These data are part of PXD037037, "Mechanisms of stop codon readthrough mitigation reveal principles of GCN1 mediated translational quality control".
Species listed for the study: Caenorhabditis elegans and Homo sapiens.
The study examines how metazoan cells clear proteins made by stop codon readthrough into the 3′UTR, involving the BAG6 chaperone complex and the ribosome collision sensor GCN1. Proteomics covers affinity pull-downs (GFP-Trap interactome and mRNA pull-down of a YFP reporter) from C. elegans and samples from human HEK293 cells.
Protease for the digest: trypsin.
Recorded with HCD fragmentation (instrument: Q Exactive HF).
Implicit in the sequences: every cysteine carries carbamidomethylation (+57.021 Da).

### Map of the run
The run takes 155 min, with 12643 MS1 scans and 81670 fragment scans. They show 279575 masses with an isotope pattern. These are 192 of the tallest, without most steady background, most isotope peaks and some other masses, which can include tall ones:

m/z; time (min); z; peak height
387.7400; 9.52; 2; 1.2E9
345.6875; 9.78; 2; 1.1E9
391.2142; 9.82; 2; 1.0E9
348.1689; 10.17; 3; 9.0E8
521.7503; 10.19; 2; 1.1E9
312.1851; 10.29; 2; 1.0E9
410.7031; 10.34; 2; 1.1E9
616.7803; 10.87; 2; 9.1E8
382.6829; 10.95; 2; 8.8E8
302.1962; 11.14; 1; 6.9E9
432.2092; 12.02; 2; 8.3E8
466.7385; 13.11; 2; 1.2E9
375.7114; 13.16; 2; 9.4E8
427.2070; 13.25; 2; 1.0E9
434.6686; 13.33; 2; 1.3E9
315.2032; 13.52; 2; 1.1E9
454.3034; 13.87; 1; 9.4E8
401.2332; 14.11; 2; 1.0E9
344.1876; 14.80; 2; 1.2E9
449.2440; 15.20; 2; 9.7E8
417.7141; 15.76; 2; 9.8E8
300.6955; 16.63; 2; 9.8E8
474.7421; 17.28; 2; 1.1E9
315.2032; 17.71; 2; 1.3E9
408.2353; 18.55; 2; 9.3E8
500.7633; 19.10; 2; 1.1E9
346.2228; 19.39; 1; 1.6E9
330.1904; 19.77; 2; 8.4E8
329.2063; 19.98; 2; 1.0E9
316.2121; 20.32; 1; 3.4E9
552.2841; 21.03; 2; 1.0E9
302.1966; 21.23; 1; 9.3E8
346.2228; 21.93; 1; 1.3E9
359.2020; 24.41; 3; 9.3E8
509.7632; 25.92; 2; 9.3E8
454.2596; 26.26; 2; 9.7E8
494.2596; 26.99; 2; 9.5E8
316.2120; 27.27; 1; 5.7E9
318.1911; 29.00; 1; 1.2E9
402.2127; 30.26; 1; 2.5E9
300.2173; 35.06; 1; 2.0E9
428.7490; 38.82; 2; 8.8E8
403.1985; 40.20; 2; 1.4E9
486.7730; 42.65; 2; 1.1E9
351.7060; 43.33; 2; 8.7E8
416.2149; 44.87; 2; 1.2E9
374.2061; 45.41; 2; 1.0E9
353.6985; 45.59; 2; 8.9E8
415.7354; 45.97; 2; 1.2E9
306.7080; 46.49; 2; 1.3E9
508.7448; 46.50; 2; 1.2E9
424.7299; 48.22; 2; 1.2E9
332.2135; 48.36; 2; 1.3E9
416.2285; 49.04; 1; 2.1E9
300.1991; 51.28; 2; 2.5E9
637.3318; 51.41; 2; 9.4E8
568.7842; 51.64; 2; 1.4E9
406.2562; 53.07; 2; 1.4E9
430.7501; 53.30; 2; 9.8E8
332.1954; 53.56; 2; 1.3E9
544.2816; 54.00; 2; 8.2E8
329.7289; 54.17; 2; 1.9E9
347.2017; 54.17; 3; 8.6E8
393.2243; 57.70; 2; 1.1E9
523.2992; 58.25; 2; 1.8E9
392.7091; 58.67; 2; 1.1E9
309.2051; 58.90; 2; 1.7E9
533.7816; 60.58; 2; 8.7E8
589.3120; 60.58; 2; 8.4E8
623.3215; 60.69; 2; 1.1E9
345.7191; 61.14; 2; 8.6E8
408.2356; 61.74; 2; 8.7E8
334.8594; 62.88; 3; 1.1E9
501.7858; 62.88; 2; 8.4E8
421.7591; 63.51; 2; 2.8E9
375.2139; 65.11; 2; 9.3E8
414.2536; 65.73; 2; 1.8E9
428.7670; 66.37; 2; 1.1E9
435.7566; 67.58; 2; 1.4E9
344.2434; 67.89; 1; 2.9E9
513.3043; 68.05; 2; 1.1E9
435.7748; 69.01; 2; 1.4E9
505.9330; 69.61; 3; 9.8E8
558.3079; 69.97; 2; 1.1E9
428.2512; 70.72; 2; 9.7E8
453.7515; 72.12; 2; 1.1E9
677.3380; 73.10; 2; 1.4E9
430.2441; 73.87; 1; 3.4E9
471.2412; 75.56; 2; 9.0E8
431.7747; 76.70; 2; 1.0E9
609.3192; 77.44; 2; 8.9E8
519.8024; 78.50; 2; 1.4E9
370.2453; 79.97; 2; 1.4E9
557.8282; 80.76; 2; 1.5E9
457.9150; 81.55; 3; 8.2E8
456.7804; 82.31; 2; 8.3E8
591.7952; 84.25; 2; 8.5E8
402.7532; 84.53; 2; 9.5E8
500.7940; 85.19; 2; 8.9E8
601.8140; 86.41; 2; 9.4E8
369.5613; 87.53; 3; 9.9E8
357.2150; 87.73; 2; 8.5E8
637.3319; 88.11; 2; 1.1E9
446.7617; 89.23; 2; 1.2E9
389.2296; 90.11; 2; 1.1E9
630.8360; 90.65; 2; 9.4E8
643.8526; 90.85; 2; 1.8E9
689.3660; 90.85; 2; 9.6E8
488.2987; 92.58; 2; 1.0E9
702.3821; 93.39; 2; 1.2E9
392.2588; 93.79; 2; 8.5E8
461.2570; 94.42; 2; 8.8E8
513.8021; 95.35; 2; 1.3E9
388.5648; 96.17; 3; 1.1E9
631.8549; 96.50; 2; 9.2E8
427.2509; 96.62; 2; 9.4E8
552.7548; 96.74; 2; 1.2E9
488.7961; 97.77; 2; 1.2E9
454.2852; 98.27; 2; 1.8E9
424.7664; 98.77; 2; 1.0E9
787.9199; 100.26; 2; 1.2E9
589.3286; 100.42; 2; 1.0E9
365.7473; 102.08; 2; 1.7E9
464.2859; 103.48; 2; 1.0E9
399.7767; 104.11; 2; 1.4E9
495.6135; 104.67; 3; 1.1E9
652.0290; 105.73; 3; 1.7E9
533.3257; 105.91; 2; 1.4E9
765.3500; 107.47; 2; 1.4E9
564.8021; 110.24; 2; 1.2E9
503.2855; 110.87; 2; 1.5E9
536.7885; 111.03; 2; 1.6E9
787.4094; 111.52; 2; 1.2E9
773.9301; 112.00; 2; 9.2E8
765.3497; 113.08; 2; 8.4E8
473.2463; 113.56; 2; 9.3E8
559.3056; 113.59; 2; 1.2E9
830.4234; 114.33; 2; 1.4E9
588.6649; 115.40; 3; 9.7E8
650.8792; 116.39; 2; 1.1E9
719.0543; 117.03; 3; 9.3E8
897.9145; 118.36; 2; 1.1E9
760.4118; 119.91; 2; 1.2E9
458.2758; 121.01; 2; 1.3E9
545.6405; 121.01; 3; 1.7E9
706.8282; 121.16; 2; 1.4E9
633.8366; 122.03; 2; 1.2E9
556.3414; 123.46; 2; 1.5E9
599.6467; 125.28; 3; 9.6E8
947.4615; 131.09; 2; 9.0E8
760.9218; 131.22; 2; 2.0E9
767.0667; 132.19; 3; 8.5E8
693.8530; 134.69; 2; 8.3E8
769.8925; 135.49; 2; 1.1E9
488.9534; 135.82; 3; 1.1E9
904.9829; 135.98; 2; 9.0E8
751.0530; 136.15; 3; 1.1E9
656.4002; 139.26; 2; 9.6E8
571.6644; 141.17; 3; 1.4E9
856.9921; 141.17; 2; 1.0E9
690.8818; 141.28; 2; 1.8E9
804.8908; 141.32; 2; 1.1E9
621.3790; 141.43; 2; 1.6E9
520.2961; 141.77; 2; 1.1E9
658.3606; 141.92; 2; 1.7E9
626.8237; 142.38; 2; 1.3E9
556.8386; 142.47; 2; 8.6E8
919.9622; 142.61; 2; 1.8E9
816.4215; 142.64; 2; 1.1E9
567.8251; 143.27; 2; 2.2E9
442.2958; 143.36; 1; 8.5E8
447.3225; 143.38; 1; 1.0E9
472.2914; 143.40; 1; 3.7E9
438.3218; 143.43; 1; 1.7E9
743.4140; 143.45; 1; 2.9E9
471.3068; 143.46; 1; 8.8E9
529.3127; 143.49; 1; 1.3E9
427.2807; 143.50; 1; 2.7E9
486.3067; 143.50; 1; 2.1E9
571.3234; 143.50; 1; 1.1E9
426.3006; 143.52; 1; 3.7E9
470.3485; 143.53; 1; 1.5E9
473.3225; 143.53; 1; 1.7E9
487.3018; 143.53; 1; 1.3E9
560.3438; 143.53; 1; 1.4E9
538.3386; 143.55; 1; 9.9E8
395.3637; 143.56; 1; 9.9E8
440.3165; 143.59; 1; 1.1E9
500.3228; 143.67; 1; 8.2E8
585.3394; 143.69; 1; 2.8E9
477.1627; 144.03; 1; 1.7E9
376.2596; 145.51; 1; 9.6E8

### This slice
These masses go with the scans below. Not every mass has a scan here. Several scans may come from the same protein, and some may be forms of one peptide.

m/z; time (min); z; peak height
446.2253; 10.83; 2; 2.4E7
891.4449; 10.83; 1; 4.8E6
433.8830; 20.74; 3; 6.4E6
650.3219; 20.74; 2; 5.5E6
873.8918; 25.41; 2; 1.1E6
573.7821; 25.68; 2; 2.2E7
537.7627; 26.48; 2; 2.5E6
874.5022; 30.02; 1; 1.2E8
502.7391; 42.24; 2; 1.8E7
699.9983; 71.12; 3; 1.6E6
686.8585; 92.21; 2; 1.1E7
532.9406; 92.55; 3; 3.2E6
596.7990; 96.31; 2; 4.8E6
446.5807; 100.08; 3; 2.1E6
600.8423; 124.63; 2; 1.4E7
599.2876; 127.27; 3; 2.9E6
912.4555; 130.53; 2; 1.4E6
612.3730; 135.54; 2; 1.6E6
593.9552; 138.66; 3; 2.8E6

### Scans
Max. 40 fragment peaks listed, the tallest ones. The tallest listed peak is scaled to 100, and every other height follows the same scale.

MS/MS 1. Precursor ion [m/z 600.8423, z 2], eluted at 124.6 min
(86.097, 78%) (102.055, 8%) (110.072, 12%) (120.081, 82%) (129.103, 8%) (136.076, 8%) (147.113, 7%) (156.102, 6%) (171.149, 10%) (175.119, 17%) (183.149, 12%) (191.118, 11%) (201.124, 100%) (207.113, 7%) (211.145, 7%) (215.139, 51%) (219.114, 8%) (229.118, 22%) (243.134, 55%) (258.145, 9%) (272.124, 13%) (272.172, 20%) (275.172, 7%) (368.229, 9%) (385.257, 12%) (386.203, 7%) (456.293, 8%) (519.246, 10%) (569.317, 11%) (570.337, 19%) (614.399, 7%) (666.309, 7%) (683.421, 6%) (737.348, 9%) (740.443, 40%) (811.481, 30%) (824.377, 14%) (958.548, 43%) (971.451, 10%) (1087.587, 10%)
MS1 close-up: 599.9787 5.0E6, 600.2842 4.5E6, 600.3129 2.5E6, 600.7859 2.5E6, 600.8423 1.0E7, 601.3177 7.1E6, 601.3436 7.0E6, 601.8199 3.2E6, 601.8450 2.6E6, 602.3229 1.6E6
Likeliest peptide: IEFAGLNAPIR
Conf.: 0.99
Peak labels:
(86.097, 78%)(immonium L/I) (102.055, 8%)(immonium E) (110.072, 12%)(none) (120.081, 82%)(immonium F) (129.103, 8%)(none) (136.076, 8%)(none) (147.113, 7%)(none) (156.102, 6%)(none) (171.149, 10%)(none) (175.119, 17%)(y1) (183.149, 12%)(int(PI-28)) (191.118, 11%)(int(FA-28)) (201.124, 100%)(none) (207.113, 7%)(none) (211.145, 7%)(int(PI)) (215.139, 51%)(a2) (219.114, 8%)(int(FA)) (229.118, 22%)(none) (243.134, 55%)(b2) (258.145, 9%)(none) (272.124, 13%)(none) (272.172, 20%)(none) (275.172, 7%)(none) (368.229, 9%)(y3-17) (385.257, 12%)(y3) (386.203, 7%)(none) (456.293, 8%)(y4) (519.246, 10%)(none) (569.317, 11%)(none) (570.337, 19%)(y5) (614.399, 7%)(none) (666.309, 7%)(none) (683.421, 6%)(y6) (737.348, 9%)(none) (740.443, 40%)(y7) (811.481, 30%)(y8) (824.377, 14%)(none) (958.548, 43%)(y9) (971.451, 10%)(none) (1087.587, 10%)(y10)

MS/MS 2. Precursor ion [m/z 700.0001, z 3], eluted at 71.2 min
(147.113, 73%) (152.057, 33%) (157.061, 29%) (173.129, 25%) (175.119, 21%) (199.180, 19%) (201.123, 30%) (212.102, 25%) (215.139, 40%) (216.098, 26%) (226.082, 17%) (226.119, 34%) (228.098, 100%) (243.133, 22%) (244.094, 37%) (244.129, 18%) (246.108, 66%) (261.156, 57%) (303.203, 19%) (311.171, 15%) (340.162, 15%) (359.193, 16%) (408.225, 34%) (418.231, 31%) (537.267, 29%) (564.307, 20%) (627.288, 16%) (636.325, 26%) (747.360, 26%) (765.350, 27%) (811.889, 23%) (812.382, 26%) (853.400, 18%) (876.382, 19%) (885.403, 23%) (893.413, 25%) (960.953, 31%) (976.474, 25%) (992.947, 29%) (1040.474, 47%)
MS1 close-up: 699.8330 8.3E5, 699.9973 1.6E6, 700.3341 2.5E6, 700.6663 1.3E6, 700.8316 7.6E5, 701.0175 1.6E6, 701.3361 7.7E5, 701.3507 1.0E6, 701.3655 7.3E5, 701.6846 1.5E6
Likeliest peptide: ISQM(ox)EEEGRGDTIVEFNK
Conf.: 0.99
Peak labels:
(147.113, 73%)(y1) (152.057, 33%)(none) (157.061, 29%)(none) (173.129, 25%)(a2) (175.119, 21%)(none) (199.180, 19%)(none) (201.123, 30%)(b2) (212.102, 25%)(none) (215.139, 40%)(none) (216.098, 26%)(none) (226.082, 17%)(none) (226.119, 34%)(none) (228.098, 100%)(none) (243.133, 22%)(none) (244.094, 37%)(none) (244.129, 18%)(y2-17) (246.108, 66%)(none) (261.156, 57%)(y2) (303.203, 19%)(none) (311.171, 15%)(b3-18) (340.162, 15%)(none) (359.193, 16%)(none) (408.225, 34%)(y3) (418.231, 31%)(none) (537.267, 29%)(y4) (564.307, 20%)(none) (627.288, 16%)(none) (636.325, 26%)(none) (747.360, 26%)(y13^2) (765.350, 27%)(none) (811.889, 23%)(y14^2) (812.382, 26%)(none) (853.400, 18%)(y15-64^2) (876.382, 19%)(none) (885.403, 23%)(y15^2) (893.413, 25%)(none) (960.953, 31%)(y17-64^2) (976.474, 25%)(none) (992.947, 29%)(y17^2) (1040.474, 47%)(none)

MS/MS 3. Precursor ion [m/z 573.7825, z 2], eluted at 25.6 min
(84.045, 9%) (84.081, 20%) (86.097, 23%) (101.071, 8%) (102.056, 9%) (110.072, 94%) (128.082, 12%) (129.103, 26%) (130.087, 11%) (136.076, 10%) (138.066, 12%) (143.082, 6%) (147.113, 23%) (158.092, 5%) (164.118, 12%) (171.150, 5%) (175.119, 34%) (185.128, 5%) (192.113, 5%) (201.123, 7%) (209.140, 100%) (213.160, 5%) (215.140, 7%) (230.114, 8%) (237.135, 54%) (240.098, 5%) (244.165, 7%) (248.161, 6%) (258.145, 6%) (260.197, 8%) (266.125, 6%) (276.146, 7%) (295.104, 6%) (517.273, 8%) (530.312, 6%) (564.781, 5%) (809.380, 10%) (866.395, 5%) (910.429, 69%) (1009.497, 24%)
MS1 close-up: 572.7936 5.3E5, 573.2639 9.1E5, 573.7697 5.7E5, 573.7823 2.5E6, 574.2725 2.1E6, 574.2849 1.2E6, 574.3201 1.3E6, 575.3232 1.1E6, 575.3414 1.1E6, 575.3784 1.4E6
Likeliest peptide: HVTYENVER
Conf.: 0.99
Peak labels:
(84.045, 9%)(immonium E-18) (84.081, 20%)(none) (86.097, 23%)(none) (101.071, 8%)(none) (102.056, 9%)(immonium E) (110.072, 94%)(immonium H) (128.082, 12%)(none) (129.103, 26%)(none) (130.087, 11%)(none) (136.076, 10%)(immonium Y) (138.066, 12%)(none) (143.082, 6%)(none) (147.113, 23%)(none) (158.092, 5%)(y1-17) (164.118, 12%)(none) (171.150, 5%)(none) (175.119, 34%)(y1) (185.128, 5%)(none) (192.113, 5%)(none) (201.123, 7%)(int(VT)) (209.140, 100%)(a2) (213.160, 5%)(none) (215.140, 7%)(none) (230.114, 8%)(none) (237.135, 54%)(b2) (240.098, 5%)(none) (244.165, 7%)(none) (248.161, 6%)(none) (258.145, 6%)(none) (260.197, 8%)(none) (266.125, 6%)(none) (276.146, 7%)(none) (295.104, 6%)(none) (517.273, 8%)(y4) (530.312, 6%)(none) (564.781, 5%)(precursor-18^2) (809.380, 10%)(y6) (866.395, 5%)(none) (910.429, 69%)(y7) (1009.497, 24%)(y8)

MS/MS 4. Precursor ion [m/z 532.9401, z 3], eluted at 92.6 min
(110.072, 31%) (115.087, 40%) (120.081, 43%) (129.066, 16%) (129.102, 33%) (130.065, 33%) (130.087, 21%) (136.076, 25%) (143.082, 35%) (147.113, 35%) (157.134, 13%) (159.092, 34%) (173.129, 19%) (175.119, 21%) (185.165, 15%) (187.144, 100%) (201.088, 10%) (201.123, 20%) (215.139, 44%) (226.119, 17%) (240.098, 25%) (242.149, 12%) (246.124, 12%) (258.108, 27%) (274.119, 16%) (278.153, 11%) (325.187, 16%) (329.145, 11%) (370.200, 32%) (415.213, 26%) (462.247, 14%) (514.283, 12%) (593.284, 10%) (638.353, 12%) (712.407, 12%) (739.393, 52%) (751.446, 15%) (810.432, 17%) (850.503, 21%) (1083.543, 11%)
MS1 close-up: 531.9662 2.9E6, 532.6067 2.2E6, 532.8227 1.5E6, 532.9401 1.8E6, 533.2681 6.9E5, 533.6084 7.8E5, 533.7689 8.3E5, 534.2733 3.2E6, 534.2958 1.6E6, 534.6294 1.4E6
Likeliest peptide: AAEQISWAPQVHMK picked at isotope +1
Conf.: 0.99
Peak labels:
(110.072, 31%)(immonium H) (115.087, 40%)(a2) (120.081, 43%)(none) (129.066, 16%)(none) (129.102, 33%)(y1-18) (130.065, 33%)(none) (130.087, 21%)(y1-17) (136.076, 25%)(none) (143.082, 35%)(b2) (147.113, 35%)(y1) (157.134, 13%)(none) (159.092, 34%)(immonium W) (173.129, 19%)(none) (175.119, 21%)(none) (185.165, 15%)(none) (187.144, 100%)(none) (201.088, 10%)(none) (201.123, 20%)(none) (215.139, 44%)(none) (226.119, 17%)(none) (240.098, 25%)(none) (242.149, 12%)(none) (246.124, 12%)(none) (258.108, 27%)(none) (274.119, 16%)(none) (278.153, 11%)(y2) (325.187, 16%)(int(PQV)) (329.145, 11%)(int(AEQ)) (370.200, 32%)(y6^2) (415.213, 26%)(y3) (462.247, 14%)(int(PQVH)) (514.283, 12%)(y4) (593.284, 10%)(int(PQVHM)) (638.353, 12%)(none) (712.407, 12%)(none) (739.393, 52%)(y6) (751.446, 15%)(none) (810.432, 17%)(y7) (850.503, 21%)(none) (1083.543, 11%)(y9)

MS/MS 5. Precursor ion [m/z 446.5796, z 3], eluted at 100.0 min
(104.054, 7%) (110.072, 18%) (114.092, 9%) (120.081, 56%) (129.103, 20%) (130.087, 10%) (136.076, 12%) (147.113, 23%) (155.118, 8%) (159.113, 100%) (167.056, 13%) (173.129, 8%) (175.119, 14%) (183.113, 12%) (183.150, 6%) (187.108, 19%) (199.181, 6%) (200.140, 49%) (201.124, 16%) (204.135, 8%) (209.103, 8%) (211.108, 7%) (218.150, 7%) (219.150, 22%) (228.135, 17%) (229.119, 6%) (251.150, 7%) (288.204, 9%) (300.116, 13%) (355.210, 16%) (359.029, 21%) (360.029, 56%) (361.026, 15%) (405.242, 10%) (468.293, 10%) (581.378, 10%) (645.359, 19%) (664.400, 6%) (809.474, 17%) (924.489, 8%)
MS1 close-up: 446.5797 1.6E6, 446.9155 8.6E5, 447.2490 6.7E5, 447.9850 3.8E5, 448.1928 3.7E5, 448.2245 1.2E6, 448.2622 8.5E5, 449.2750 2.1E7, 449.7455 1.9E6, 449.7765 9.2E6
Likeliest peptide: SVNIDPMILHAK
Conf.: 0.99
Peak labels:
(104.054, 7%)(immonium M) (110.072, 18%)(immonium H) (114.092, 9%)(none) (120.081, 56%)(none) (129.103, 20%)(y1-18) (130.087, 10%)(y1-17) (136.076, 12%)(none) (147.113, 23%)(y1) (155.118, 8%)(none) (159.113, 100%)(a2) (167.056, 13%)(none) (173.129, 8%)(none) (175.119, 14%)(none) (183.113, 12%)(none) (183.150, 6%)(none) (187.108, 19%)(b2) (199.181, 6%)(none) (200.140, 49%)(y2-18) (201.124, 16%)(y2-17) (204.135, 8%)(none) (209.103, 8%)(none) (211.108, 7%)(none) (218.150, 7%)(y2) (219.150, 22%)(none) (228.135, 17%)(none) (229.119, 6%)(none) (251.150, 7%)(none) (288.204, 9%)(none) (300.116, 13%)(none) (355.210, 16%)(y3) (359.029, 21%)(none) (360.029, 56%)(none) (361.026, 15%)(none) (405.242, 10%)(y7^2) (468.293, 10%)(y4) (581.378, 10%)(y5) (645.359, 19%)(none) (664.400, 6%)(none) (809.474, 17%)(y7) (924.489, 8%)(y8)

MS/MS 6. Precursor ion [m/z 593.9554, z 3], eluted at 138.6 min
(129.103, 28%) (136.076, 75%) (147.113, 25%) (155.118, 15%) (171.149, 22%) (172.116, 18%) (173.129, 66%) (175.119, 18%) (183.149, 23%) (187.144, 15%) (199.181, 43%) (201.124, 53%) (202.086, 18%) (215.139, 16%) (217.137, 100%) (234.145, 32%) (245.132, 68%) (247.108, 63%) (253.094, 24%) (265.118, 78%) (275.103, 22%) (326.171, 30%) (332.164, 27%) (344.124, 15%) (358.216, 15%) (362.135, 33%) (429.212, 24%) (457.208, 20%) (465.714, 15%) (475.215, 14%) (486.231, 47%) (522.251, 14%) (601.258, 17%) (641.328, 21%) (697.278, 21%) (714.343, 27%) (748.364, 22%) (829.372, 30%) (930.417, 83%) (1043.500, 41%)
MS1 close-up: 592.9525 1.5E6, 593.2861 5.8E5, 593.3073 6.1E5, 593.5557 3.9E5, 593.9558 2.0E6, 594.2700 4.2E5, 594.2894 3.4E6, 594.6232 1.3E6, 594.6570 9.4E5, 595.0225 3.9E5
Likeliest peptide: EYSIMLITDLDHDSK
Conf.: 0.99
Peak labels:
(129.103, 28%)(y1-18) (136.076, 75%)(immonium Y) (147.113, 25%)(y1) (155.118, 15%)(none) (171.149, 22%)(none) (172.116, 18%)(none) (173.129, 66%)(int(SI-28)) (175.119, 18%)(none) (183.149, 23%)(none) (187.144, 15%)(int(IT-28)) (199.181, 43%)(none) (201.124, 53%)(int(SI)) (202.086, 18%)(none) (215.139, 16%)(int(IT)) (217.137, 100%)(int(IM-28)) (234.145, 32%)(y2) (245.132, 68%)(int(IM)) (247.108, 63%)(none) (253.094, 24%)(int(DH)) (265.118, 78%)(a2) (275.103, 22%)(b2-18) (326.171, 30%)(none) (332.164, 27%)(int(SIM)) (344.124, 15%)(none) (358.216, 15%)(int(IML)) (362.135, 33%)(b3-18) (429.212, 24%)(none) (457.208, 20%)(none) (465.714, 15%)(y8^2) (475.215, 14%)(b4-18) (486.231, 47%)(y4) (522.251, 14%)(y9^2) (601.258, 17%)(y5) (641.328, 21%)(none) (697.278, 21%)(none) (714.343, 27%)(y6) (748.364, 22%)(none) (829.372, 30%)(y7) (930.417, 83%)(y8) (1043.500, 41%)(y9)

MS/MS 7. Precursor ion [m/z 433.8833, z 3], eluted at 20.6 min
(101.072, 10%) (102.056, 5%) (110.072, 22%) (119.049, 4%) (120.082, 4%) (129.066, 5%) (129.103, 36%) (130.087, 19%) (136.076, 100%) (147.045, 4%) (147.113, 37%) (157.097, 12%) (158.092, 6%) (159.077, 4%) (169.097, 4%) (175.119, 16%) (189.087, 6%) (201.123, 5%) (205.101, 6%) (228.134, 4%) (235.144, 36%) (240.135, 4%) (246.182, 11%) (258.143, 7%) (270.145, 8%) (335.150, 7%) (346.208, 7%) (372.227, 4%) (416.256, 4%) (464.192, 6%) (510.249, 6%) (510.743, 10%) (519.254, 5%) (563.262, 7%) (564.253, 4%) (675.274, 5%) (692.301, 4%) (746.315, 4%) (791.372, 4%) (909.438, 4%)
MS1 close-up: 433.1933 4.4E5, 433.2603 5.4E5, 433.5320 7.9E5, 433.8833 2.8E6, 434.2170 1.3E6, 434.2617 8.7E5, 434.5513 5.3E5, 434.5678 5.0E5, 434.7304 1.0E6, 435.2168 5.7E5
Likeliest peptide: YVQEYRN(deam)AQK
Conf.: 0.70
Lower-ranked matches: another sequence or form (prob. 0.30)
Peak labels:
(101.072, 10%)(immonium Q) (102.056, 5%)(immonium E) (110.072, 22%)(none) (119.049, 4%)(none) (120.082, 4%)(none) (129.066, 5%)(none) (129.103, 36%)(y1-18) (130.087, 19%)(y1-17) (136.076, 100%)(immonium Y) (147.045, 4%)(none) (147.113, 37%)(y1) (157.097, 12%)(none) (158.092, 6%)(none) (159.077, 4%)(none) (169.097, 4%)(none) (175.119, 16%)(none) (189.087, 6%)(none) (201.123, 5%)(none) (205.101, 6%)(none) (228.134, 4%)(int(VQ)) (235.144, 36%)(a2) (240.135, 4%)(none) (246.182, 11%)(none) (258.143, 7%)(y2-17) (270.145, 8%)(none) (335.150, 7%)(none) (346.208, 7%)(y3) (372.227, 4%)(none) (416.256, 4%)(none) (464.192, 6%)(none) (510.249, 6%)(y8-18^2) (510.743, 10%)(y8-17^2) (519.254, 5%)(y8^2) (563.262, 7%)(none) (564.253, 4%)(none) (675.274, 5%)(none) (692.301, 4%)(none) (746.315, 4%)(none) (791.372, 4%)(none) (909.438, 4%)(y7)

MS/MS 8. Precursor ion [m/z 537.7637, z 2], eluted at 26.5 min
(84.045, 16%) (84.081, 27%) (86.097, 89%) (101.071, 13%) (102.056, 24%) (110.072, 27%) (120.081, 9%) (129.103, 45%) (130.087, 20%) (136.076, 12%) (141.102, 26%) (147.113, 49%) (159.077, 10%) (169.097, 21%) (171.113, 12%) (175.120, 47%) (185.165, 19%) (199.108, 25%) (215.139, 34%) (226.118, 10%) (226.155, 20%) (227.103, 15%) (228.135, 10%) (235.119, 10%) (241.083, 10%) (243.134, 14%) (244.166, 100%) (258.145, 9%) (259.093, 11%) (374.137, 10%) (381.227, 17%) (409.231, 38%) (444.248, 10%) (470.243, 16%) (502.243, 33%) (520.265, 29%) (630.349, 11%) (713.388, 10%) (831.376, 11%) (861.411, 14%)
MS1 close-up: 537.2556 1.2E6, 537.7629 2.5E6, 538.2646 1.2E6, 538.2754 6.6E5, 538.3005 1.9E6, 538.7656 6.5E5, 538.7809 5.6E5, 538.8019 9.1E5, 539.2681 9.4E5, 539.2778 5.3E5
Likeliest peptide: APEM(ox)SVAEPK
Conf.: 0.99
Peak labels:
(84.045, 16%)(immonium E-18) (84.081, 27%)(immonium K-17) (86.097, 89%)(none) (101.071, 13%)(none) (102.056, 24%)(immonium E) (110.072, 27%)(none) (120.081, 9%)(none) (129.103, 45%)(y1-18) (130.087, 20%)(y1-17) (136.076, 12%)(none) (141.102, 26%)(a2) (147.113, 49%)(y1) (159.077, 10%)(none) (169.097, 21%)(b2) (171.113, 12%)(none) (175.120, 47%)(none) (185.165, 19%)(none) (199.108, 25%)(none) (215.139, 34%)(none) (226.118, 10%)(none) (226.155, 20%)(y2-18) (227.103, 15%)(none) (228.135, 10%)(none) (235.119, 10%)(none) (241.083, 10%)(none) (243.134, 14%)(none) (244.166, 100%)(y2) (258.145, 9%)(int(SVA)) (259.093, 11%)(none) (374.137, 10%)(int(PEM(ox))) (381.227, 17%)(none) (409.231, 38%)(none) (444.248, 10%)(y4) (470.243, 16%)(y9-64^2) (502.243, 33%)(y9^2) (520.265, 29%)(none) (630.349, 11%)(y6) (713.388, 10%)(y7-64) (831.376, 11%)(none) (861.411, 14%)(none)

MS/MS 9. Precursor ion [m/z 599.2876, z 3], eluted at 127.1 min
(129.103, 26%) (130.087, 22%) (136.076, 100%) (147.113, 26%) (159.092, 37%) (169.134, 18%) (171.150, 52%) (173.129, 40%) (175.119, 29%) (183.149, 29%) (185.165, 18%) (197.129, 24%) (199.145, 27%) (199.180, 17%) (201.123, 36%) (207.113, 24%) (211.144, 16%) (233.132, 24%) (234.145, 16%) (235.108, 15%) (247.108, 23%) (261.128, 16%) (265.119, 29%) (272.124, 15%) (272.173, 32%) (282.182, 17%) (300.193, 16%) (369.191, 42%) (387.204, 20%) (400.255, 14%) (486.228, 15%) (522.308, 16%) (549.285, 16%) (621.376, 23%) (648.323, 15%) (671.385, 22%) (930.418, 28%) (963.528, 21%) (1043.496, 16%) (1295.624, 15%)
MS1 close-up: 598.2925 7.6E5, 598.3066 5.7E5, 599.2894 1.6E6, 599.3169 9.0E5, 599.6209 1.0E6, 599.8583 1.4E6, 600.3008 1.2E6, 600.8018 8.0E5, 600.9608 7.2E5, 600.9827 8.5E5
Relative to scan 6, the neutral mass is about 16.00 Da heavier. The peaks in common include scan 6's y1, y2, y4, y8 and y9.
Likeliest peptide: EYSIM(ox)LITDLDHDSK
Conf.: 0.90
Peak labels:
(129.103, 26%)(y1-18) (130.087, 22%)(y1-17) (136.076, 100%)(immonium Y) (147.113, 26%)(y1) (159.092, 37%)(none) (169.134, 18%)(none) (171.150, 52%)(none) (173.129, 40%)(none) (175.119, 29%)(none) (183.149, 29%)(none) (185.165, 18%)(none) (197.129, 24%)(none) (199.145, 27%)(none) (199.180, 17%)(none) (201.123, 36%)(none) (207.113, 24%)(none) (211.144, 16%)(none) (233.132, 24%)(none) (234.145, 16%)(y2) (235.108, 15%)(y4-17^2) (247.108, 23%)(none) (261.128, 16%)(none) (265.119, 29%)(a2) (272.124, 15%)(none) (272.173, 32%)(none) (282.182, 17%)(none) (300.193, 16%)(none) (369.191, 42%)(none) (387.204, 20%)(none) (400.255, 14%)(none) (486.228, 15%)(y4) (522.308, 16%)(none) (549.285, 16%)(none) (621.376, 23%)(none) (648.323, 15%)(none) (671.385, 22%)(none) (930.418, 28%)(y8) (963.528, 21%)(none) (1043.496, 16%)(y9) (1295.624, 15%)(none)

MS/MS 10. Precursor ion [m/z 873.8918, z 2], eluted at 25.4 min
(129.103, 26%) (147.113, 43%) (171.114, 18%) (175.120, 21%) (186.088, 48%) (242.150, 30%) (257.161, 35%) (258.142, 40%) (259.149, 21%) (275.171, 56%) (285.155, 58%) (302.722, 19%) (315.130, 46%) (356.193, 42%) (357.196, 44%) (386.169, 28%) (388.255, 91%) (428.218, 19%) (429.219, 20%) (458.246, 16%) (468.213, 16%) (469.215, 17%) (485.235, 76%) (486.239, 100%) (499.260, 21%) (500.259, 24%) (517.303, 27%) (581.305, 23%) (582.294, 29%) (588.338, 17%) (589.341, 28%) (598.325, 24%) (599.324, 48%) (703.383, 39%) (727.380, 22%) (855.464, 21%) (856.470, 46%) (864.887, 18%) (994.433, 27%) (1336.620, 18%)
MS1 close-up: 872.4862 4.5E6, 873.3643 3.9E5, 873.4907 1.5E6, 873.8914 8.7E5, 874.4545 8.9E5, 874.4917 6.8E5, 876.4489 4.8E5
Likeliest peptide: DGTHTQLGGENTGCTAK
Conf.: 0.60
Lower-ranked matches: another sequence or form (prob. 0.40)
Peak labels:
(129.103, 26%)(y1-18) (147.113, 43%)(y1) (171.114, 18%)(none) (175.120, 21%)(none) (186.088, 48%)(none) (242.150, 30%)(none) (257.161, 35%)(none) (258.142, 40%)(none) (259.149, 21%)(none) (275.171, 56%)(none) (285.155, 58%)(none) (302.722, 19%)(none) (315.130, 46%)(none) (356.193, 42%)(none) (357.196, 44%)(none) (386.169, 28%)(none) (388.255, 91%)(none) (428.218, 19%)(none) (429.219, 20%)(none) (458.246, 16%)(none) (468.213, 16%)(none) (469.215, 17%)(none) (485.235, 76%)(none) (486.239, 100%)(none) (499.260, 21%)(none) (500.259, 24%)(none) (517.303, 27%)(none) (581.305, 23%)(none) (582.294, 29%)(none) (588.338, 17%)(none) (589.341, 28%)(none) (598.325, 24%)(none) (599.324, 48%)(none) (703.383, 39%)(none) (727.380, 22%)(none) (855.464, 21%)(none) (856.470, 46%)(none) (864.887, 18%)(precursor-18^2) (994.433, 27%)(y10) (1336.620, 18%)(y13)

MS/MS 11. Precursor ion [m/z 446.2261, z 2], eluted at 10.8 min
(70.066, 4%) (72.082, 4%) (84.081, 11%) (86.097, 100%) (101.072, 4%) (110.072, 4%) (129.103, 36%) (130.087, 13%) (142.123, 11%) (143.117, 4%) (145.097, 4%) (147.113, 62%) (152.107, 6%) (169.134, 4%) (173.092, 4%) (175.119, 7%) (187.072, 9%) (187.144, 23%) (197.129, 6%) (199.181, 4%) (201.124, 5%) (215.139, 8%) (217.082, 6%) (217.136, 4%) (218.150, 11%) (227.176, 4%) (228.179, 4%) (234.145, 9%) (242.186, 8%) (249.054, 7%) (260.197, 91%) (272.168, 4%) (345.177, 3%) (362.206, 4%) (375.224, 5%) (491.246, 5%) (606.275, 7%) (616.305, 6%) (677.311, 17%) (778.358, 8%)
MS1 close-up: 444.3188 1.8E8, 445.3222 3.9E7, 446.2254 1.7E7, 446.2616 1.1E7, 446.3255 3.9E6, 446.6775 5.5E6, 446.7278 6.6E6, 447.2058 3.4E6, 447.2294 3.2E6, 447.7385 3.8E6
Likeliest peptide: LTADEQSK
Conf.: 0.99
Peak labels:
(70.066, 4%)(none) (72.082, 4%)(none) (84.081, 11%)(immonium K-17) (86.097, 100%)(immonium L/I) (101.072, 4%)(immonium Q) (110.072, 4%)(none) (129.103, 36%)(y1-18) (130.087, 13%)(y1-17) (142.123, 11%)(none) (143.117, 4%)(none) (145.097, 4%)(int(TA-28)) (147.113, 62%)(y1) (152.107, 6%)(none) (169.134, 4%)(none) (173.092, 4%)(int(TA)) (175.119, 7%)(none) (187.072, 9%)(int(AD)) (187.144, 23%)(a2) (197.129, 6%)(b2-18) (199.181, 4%)(none) (201.124, 5%)(none) (215.139, 8%)(b2) (217.082, 6%)(none) (217.136, 4%)(none) (218.150, 11%)(none) (227.176, 4%)(none) (228.179, 4%)(none) (234.145, 9%)(y2) (242.186, 8%)(none) (249.054, 7%)(none) (260.197, 91%)(none) (272.168, 4%)(none) (345.177, 3%)(y3-17) (362.206, 4%)(y3) (375.224, 5%)(none) (491.246, 5%)(y4) (606.275, 7%)(y5) (616.305, 6%)(none) (677.311, 17%)(y6) (778.358, 8%)(y7)

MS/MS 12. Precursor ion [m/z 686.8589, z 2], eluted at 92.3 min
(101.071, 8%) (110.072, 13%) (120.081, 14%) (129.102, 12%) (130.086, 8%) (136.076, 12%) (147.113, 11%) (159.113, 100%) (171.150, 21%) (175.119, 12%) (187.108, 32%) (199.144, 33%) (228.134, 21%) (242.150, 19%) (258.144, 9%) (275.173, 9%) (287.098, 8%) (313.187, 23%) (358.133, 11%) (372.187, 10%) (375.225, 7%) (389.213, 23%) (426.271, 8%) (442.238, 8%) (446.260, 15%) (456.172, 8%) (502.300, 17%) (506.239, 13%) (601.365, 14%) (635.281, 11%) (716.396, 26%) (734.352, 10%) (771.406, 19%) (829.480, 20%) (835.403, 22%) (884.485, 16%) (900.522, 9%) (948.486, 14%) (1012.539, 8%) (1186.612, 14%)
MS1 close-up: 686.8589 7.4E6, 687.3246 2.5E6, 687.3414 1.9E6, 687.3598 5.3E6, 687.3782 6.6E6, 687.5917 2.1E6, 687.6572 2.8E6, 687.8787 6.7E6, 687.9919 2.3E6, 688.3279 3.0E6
Likeliest peptide: SVGDNAIDVLNQK
Conf.: 0.99
Peak labels:
(101.071, 8%)(immonium Q) (110.072, 13%)(none) (120.081, 14%)(none) (129.102, 12%)(y1-18) (130.086, 8%)(y1-17) (136.076, 12%)(none) (147.113, 11%)(y1) (159.113, 100%)(a2) (171.150, 21%)(none) (175.119, 12%)(none) (187.108, 32%)(b2) (199.144, 33%)(none) (228.134, 21%)(int(LN)) (242.150, 19%)(none) (258.144, 9%)(y2-17) (275.173, 9%)(y2) (287.098, 8%)(int(GDN)) (313.187, 23%)(none) (358.133, 11%)(none) (372.187, 10%)(y3-17) (375.225, 7%)(none) (389.213, 23%)(y3) (426.271, 8%)(none) (442.238, 8%)(none) (446.260, 15%)(none) (456.172, 8%)(b5-17) (502.300, 17%)(y4) (506.239, 13%)(none) (601.365, 14%)(y5) (635.281, 11%)(none) (716.396, 26%)(y6) (734.352, 10%)(none) (771.406, 19%)(none) (829.480, 20%)(y7) (835.403, 22%)(none) (884.485, 16%)(none) (900.522, 9%)(y8) (948.486, 14%)(none) (1012.539, 8%)(none) (1186.612, 14%)(y11)
Probable co-eluting peptide: VVVQLTVEPM(ox)SR (2+, m/z 687.38): y1 175.119, b2 199.144, b4 426.271, y4 506.239, y5 635.281, y6 734.352, y7 835.403, y8 948.486

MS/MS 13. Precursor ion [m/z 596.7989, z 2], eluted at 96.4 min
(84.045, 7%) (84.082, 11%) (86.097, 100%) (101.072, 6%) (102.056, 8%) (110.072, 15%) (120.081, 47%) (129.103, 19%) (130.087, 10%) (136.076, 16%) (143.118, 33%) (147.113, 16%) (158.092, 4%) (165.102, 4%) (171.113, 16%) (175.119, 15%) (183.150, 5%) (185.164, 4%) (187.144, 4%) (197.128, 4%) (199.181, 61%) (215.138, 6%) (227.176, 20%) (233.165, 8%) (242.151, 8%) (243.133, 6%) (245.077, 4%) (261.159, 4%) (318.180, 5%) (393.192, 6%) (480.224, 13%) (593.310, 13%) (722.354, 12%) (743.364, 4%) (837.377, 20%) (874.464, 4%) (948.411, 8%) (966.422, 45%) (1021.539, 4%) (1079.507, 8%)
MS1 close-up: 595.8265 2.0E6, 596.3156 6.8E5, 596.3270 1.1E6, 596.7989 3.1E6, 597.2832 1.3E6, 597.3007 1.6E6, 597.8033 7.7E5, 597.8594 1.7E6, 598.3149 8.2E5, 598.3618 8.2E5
Likeliest peptide: LLEDELSSMR
Conf.: 0.99
Peak labels:
(84.045, 7%)(immonium E-18) (84.082, 11%)(none) (86.097, 100%)(immonium L/I) (101.072, 6%)(none) (102.056, 8%)(immonium E) (110.072, 15%)(none) (120.081, 47%)(none) (129.103, 19%)(none) (130.087, 10%)(none) (136.076, 16%)(none) (143.118, 33%)(none) (147.113, 16%)(none) (158.092, 4%)(y1-17) (165.102, 4%)(none) (171.113, 16%)(none) (175.119, 15%)(y1) (183.150, 5%)(none) (185.164, 4%)(none) (187.144, 4%)(none) (197.128, 4%)(none) (199.181, 61%)(a2) (215.138, 6%)(int(LE-28)) (227.176, 20%)(b2) (233.165, 8%)(none) (242.151, 8%)(none) (243.133, 6%)(int(LE)) (245.077, 4%)(int(ED)) (261.159, 4%)(none) (318.180, 5%)(none) (393.192, 6%)(y3) (480.224, 13%)(y4) (593.310, 13%)(y5) (722.354, 12%)(y6) (743.364, 4%)(none) (837.377, 20%)(y7) (874.464, 4%)(none) (948.411, 8%)(y8-18) (966.422, 45%)(y8) (1021.539, 4%)(none) (1079.507, 8%)(y9)

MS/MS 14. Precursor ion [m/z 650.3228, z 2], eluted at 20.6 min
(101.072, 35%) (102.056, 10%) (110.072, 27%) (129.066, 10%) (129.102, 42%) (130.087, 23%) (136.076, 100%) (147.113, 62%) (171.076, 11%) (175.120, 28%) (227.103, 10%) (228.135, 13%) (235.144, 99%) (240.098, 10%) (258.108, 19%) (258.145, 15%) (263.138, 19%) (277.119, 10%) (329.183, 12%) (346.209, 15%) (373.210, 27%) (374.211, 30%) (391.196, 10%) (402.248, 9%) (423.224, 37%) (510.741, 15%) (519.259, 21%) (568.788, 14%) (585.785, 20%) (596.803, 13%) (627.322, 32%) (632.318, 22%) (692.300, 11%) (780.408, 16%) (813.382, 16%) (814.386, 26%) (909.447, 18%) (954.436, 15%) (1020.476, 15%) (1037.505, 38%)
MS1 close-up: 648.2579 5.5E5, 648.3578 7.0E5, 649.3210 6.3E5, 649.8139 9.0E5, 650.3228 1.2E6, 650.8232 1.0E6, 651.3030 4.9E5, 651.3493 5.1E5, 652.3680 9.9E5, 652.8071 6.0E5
Likeliest peptide: YVQEYRN(deam)AQK
Conf.: 0.98
Peak labels:
(101.072, 35%)(immonium Q) (102.056, 10%)(immonium E) (110.072, 27%)(none) (129.066, 10%)(none) (129.102, 42%)(y1-18) (130.087, 23%)(y1-17) (136.076, 100%)(immonium Y) (147.113, 62%)(y1) (171.076, 11%)(none) (175.120, 28%)(none) (227.103, 10%)(none) (228.135, 13%)(int(VQ)) (235.144, 99%)(a2) (240.098, 10%)(int(QE-18)) (258.108, 19%)(int(QE)) (258.145, 15%)(y2-17) (263.138, 19%)(b2) (277.119, 10%)(none) (329.183, 12%)(y3-17) (346.209, 15%)(y3) (373.210, 27%)(none) (374.211, 30%)(none) (391.196, 10%)(b3) (402.248, 9%)(none) (423.224, 37%)(none) (510.741, 15%)(y8-17^2) (519.259, 21%)(y8^2) (568.788, 14%)(y9^2) (585.785, 20%)(none) (596.803, 13%)(none) (627.322, 32%)(none) (632.318, 22%)(none) (692.300, 11%)(none) (780.408, 16%)(y6) (813.382, 16%)(none) (814.386, 26%)(none) (909.447, 18%)(y7) (954.436, 15%)(b7) (1020.476, 15%)(y8-17) (1037.505, 38%)(y8)

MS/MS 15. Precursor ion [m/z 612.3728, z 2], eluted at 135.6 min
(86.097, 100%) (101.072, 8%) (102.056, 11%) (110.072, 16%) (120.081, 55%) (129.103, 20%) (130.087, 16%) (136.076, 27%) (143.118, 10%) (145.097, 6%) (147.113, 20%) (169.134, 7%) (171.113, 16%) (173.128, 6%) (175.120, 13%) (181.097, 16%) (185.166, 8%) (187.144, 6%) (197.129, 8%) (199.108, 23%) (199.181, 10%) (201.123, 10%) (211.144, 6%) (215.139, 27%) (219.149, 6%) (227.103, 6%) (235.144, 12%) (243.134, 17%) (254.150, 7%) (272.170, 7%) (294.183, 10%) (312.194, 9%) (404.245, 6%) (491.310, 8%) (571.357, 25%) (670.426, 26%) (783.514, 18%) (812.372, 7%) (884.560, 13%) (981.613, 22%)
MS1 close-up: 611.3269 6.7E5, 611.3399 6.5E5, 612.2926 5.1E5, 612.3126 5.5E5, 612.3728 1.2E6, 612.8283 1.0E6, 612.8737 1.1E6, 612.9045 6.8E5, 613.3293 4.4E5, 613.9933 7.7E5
Likeliest peptide: LEPTIVSLVPR
Conf.: 0.99
Peak labels:
(86.097, 100%)(immonium L/I) (101.072, 8%)(none) (102.056, 11%)(immonium E) (110.072, 16%)(none) (120.081, 55%)(none) (129.103, 20%)(none) (130.087, 16%)(none) (136.076, 27%)(none) (143.118, 10%)(none) (145.097, 6%)(none) (147.113, 20%)(none) (169.134, 7%)(int(VP-28)) (171.113, 16%)(int(PT-28)) (173.128, 6%)(int(SL-28)) (175.120, 13%)(y1) (181.097, 16%)(int(PT-18)) (185.166, 8%)(none) (187.144, 6%)(none) (197.129, 8%)(int(VP)) (199.108, 23%)(int(PT)) (199.181, 10%)(none) (201.123, 10%)(int(SL)) (211.144, 6%)(none) (215.139, 27%)(a2) (219.149, 6%)(none) (227.103, 6%)(int(EP)) (235.144, 12%)(none) (243.134, 17%)(b2) (254.150, 7%)(none) (272.170, 7%)(y2) (294.183, 10%)(none) (312.194, 9%)(a3) (404.245, 6%)(none) (491.310, 8%)(y9^2) (571.357, 25%)(y5) (670.426, 26%)(y6) (783.514, 18%)(y7) (812.372, 7%)(none) (884.560, 13%)(y8) (981.613, 22%)(y9)

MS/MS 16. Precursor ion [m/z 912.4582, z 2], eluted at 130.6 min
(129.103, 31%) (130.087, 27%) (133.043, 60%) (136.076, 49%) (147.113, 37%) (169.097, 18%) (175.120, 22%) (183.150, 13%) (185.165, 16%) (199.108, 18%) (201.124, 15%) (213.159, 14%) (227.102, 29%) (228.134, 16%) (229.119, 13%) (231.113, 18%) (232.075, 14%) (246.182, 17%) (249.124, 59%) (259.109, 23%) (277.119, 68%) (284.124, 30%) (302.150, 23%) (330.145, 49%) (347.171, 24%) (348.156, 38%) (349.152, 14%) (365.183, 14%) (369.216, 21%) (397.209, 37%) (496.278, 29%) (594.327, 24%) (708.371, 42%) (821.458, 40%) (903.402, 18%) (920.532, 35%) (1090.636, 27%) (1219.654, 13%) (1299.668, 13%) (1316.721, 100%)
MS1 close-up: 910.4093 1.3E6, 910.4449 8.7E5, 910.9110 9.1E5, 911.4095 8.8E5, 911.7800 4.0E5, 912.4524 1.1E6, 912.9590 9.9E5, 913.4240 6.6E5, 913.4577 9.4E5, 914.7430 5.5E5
Likeliest peptide: EFACPEGLVINGYQVK
Conf.: 0.99
Peak labels:
(129.103, 31%)(y1-18) (130.087, 27%)(y1-17) (133.043, 60%)(immonium C(cam)) (136.076, 49%)(immonium Y) (147.113, 37%)(y1) (169.097, 18%)(none) (175.120, 22%)(none) (183.150, 13%)(none) (185.165, 16%)(int(LV-28)) (199.108, 18%)(int(PE-28)) (201.124, 15%)(none) (213.159, 14%)(int(LV)) (227.102, 29%)(int(PE)) (228.134, 16%)(int(IN)) (229.119, 13%)(none) (231.113, 18%)(none) (232.075, 14%)(int(AC)) (246.182, 17%)(y2) (249.124, 59%)(a2) (259.109, 23%)(b2-18) (277.119, 68%)(b2) (284.124, 30%)(int(PEG)) (302.150, 23%)(none) (330.145, 49%)(b3-18) (347.171, 24%)(none) (348.156, 38%)(b3) (349.152, 14%)(int(GYQ)) (365.183, 14%)(none) (369.216, 21%)(none) (397.209, 37%)(int(PEGL)) (496.278, 29%)(int(PEGLV)) (594.327, 24%)(y5) (708.371, 42%)(y6) (821.458, 40%)(y7) (903.402, 18%)(none) (920.532, 35%)(y8) (1090.636, 27%)(y10) (1219.654, 13%)(none) (1299.668, 13%)(none) (1316.721, 100%)(y12)

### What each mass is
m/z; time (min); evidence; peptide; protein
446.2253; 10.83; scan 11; LTADEQSK; ile-2
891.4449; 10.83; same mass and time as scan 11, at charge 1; LTADEQSK; ile-2
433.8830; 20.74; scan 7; YVQEYRN(deam)AQK (uncertain); rpl-7, if the peptide is right
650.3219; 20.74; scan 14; YVQEYRN(deam)AQK; rpl-7
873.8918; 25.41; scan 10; DGTHTQLGGENTGCTAK (uncertain); ile-2, if the peptide is right
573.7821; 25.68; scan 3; HVTYENVER; rab-11.1
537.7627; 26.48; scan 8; APEM(ox)SVAEPK; C03H5.3
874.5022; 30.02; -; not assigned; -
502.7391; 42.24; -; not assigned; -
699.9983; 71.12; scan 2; ISQM(ox)EEEGRGDTIVEFNK; sqv-1
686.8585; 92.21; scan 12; SVGDNAIDVLNQK; ATP-dependent RNA helicase (P91340)
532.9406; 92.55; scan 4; AAEQISWAPQVHMK picked at isotope +1; sqv-1
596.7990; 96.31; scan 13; LLEDELSSMR; sqv-1
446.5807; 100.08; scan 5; SVNIDPMILHAK; ATP-dependent RNA helicase (P91340)
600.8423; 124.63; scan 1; IEFAGLNAPIR; mrps-5
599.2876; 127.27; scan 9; EYSIM(ox)LITDLDHDSK; apy-1
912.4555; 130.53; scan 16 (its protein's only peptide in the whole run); EFACPEGLVINGYQVK; Secreted protein (Q21897) (rests on one peptide)
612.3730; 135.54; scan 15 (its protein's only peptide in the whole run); LEPTIVSLVPR; acs-3 (rests on one peptide)
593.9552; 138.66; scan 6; EYSIMLITDLDHDSK; apy-1

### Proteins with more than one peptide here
- Scans 2, 4 and 13: 3 peptides of UDP-glucuronate decarboxylase (sqv-1, G5EF65). These scans cover residues 53-70, 87-96 and 417-430 of its 467 residues.
- Scans 5 and 12: 2 peptides of ATP-dependent RNA helicase (CELE_F55F8.2, P91340). These scans cover residues 462-473 and 678-690 of its 746 residues.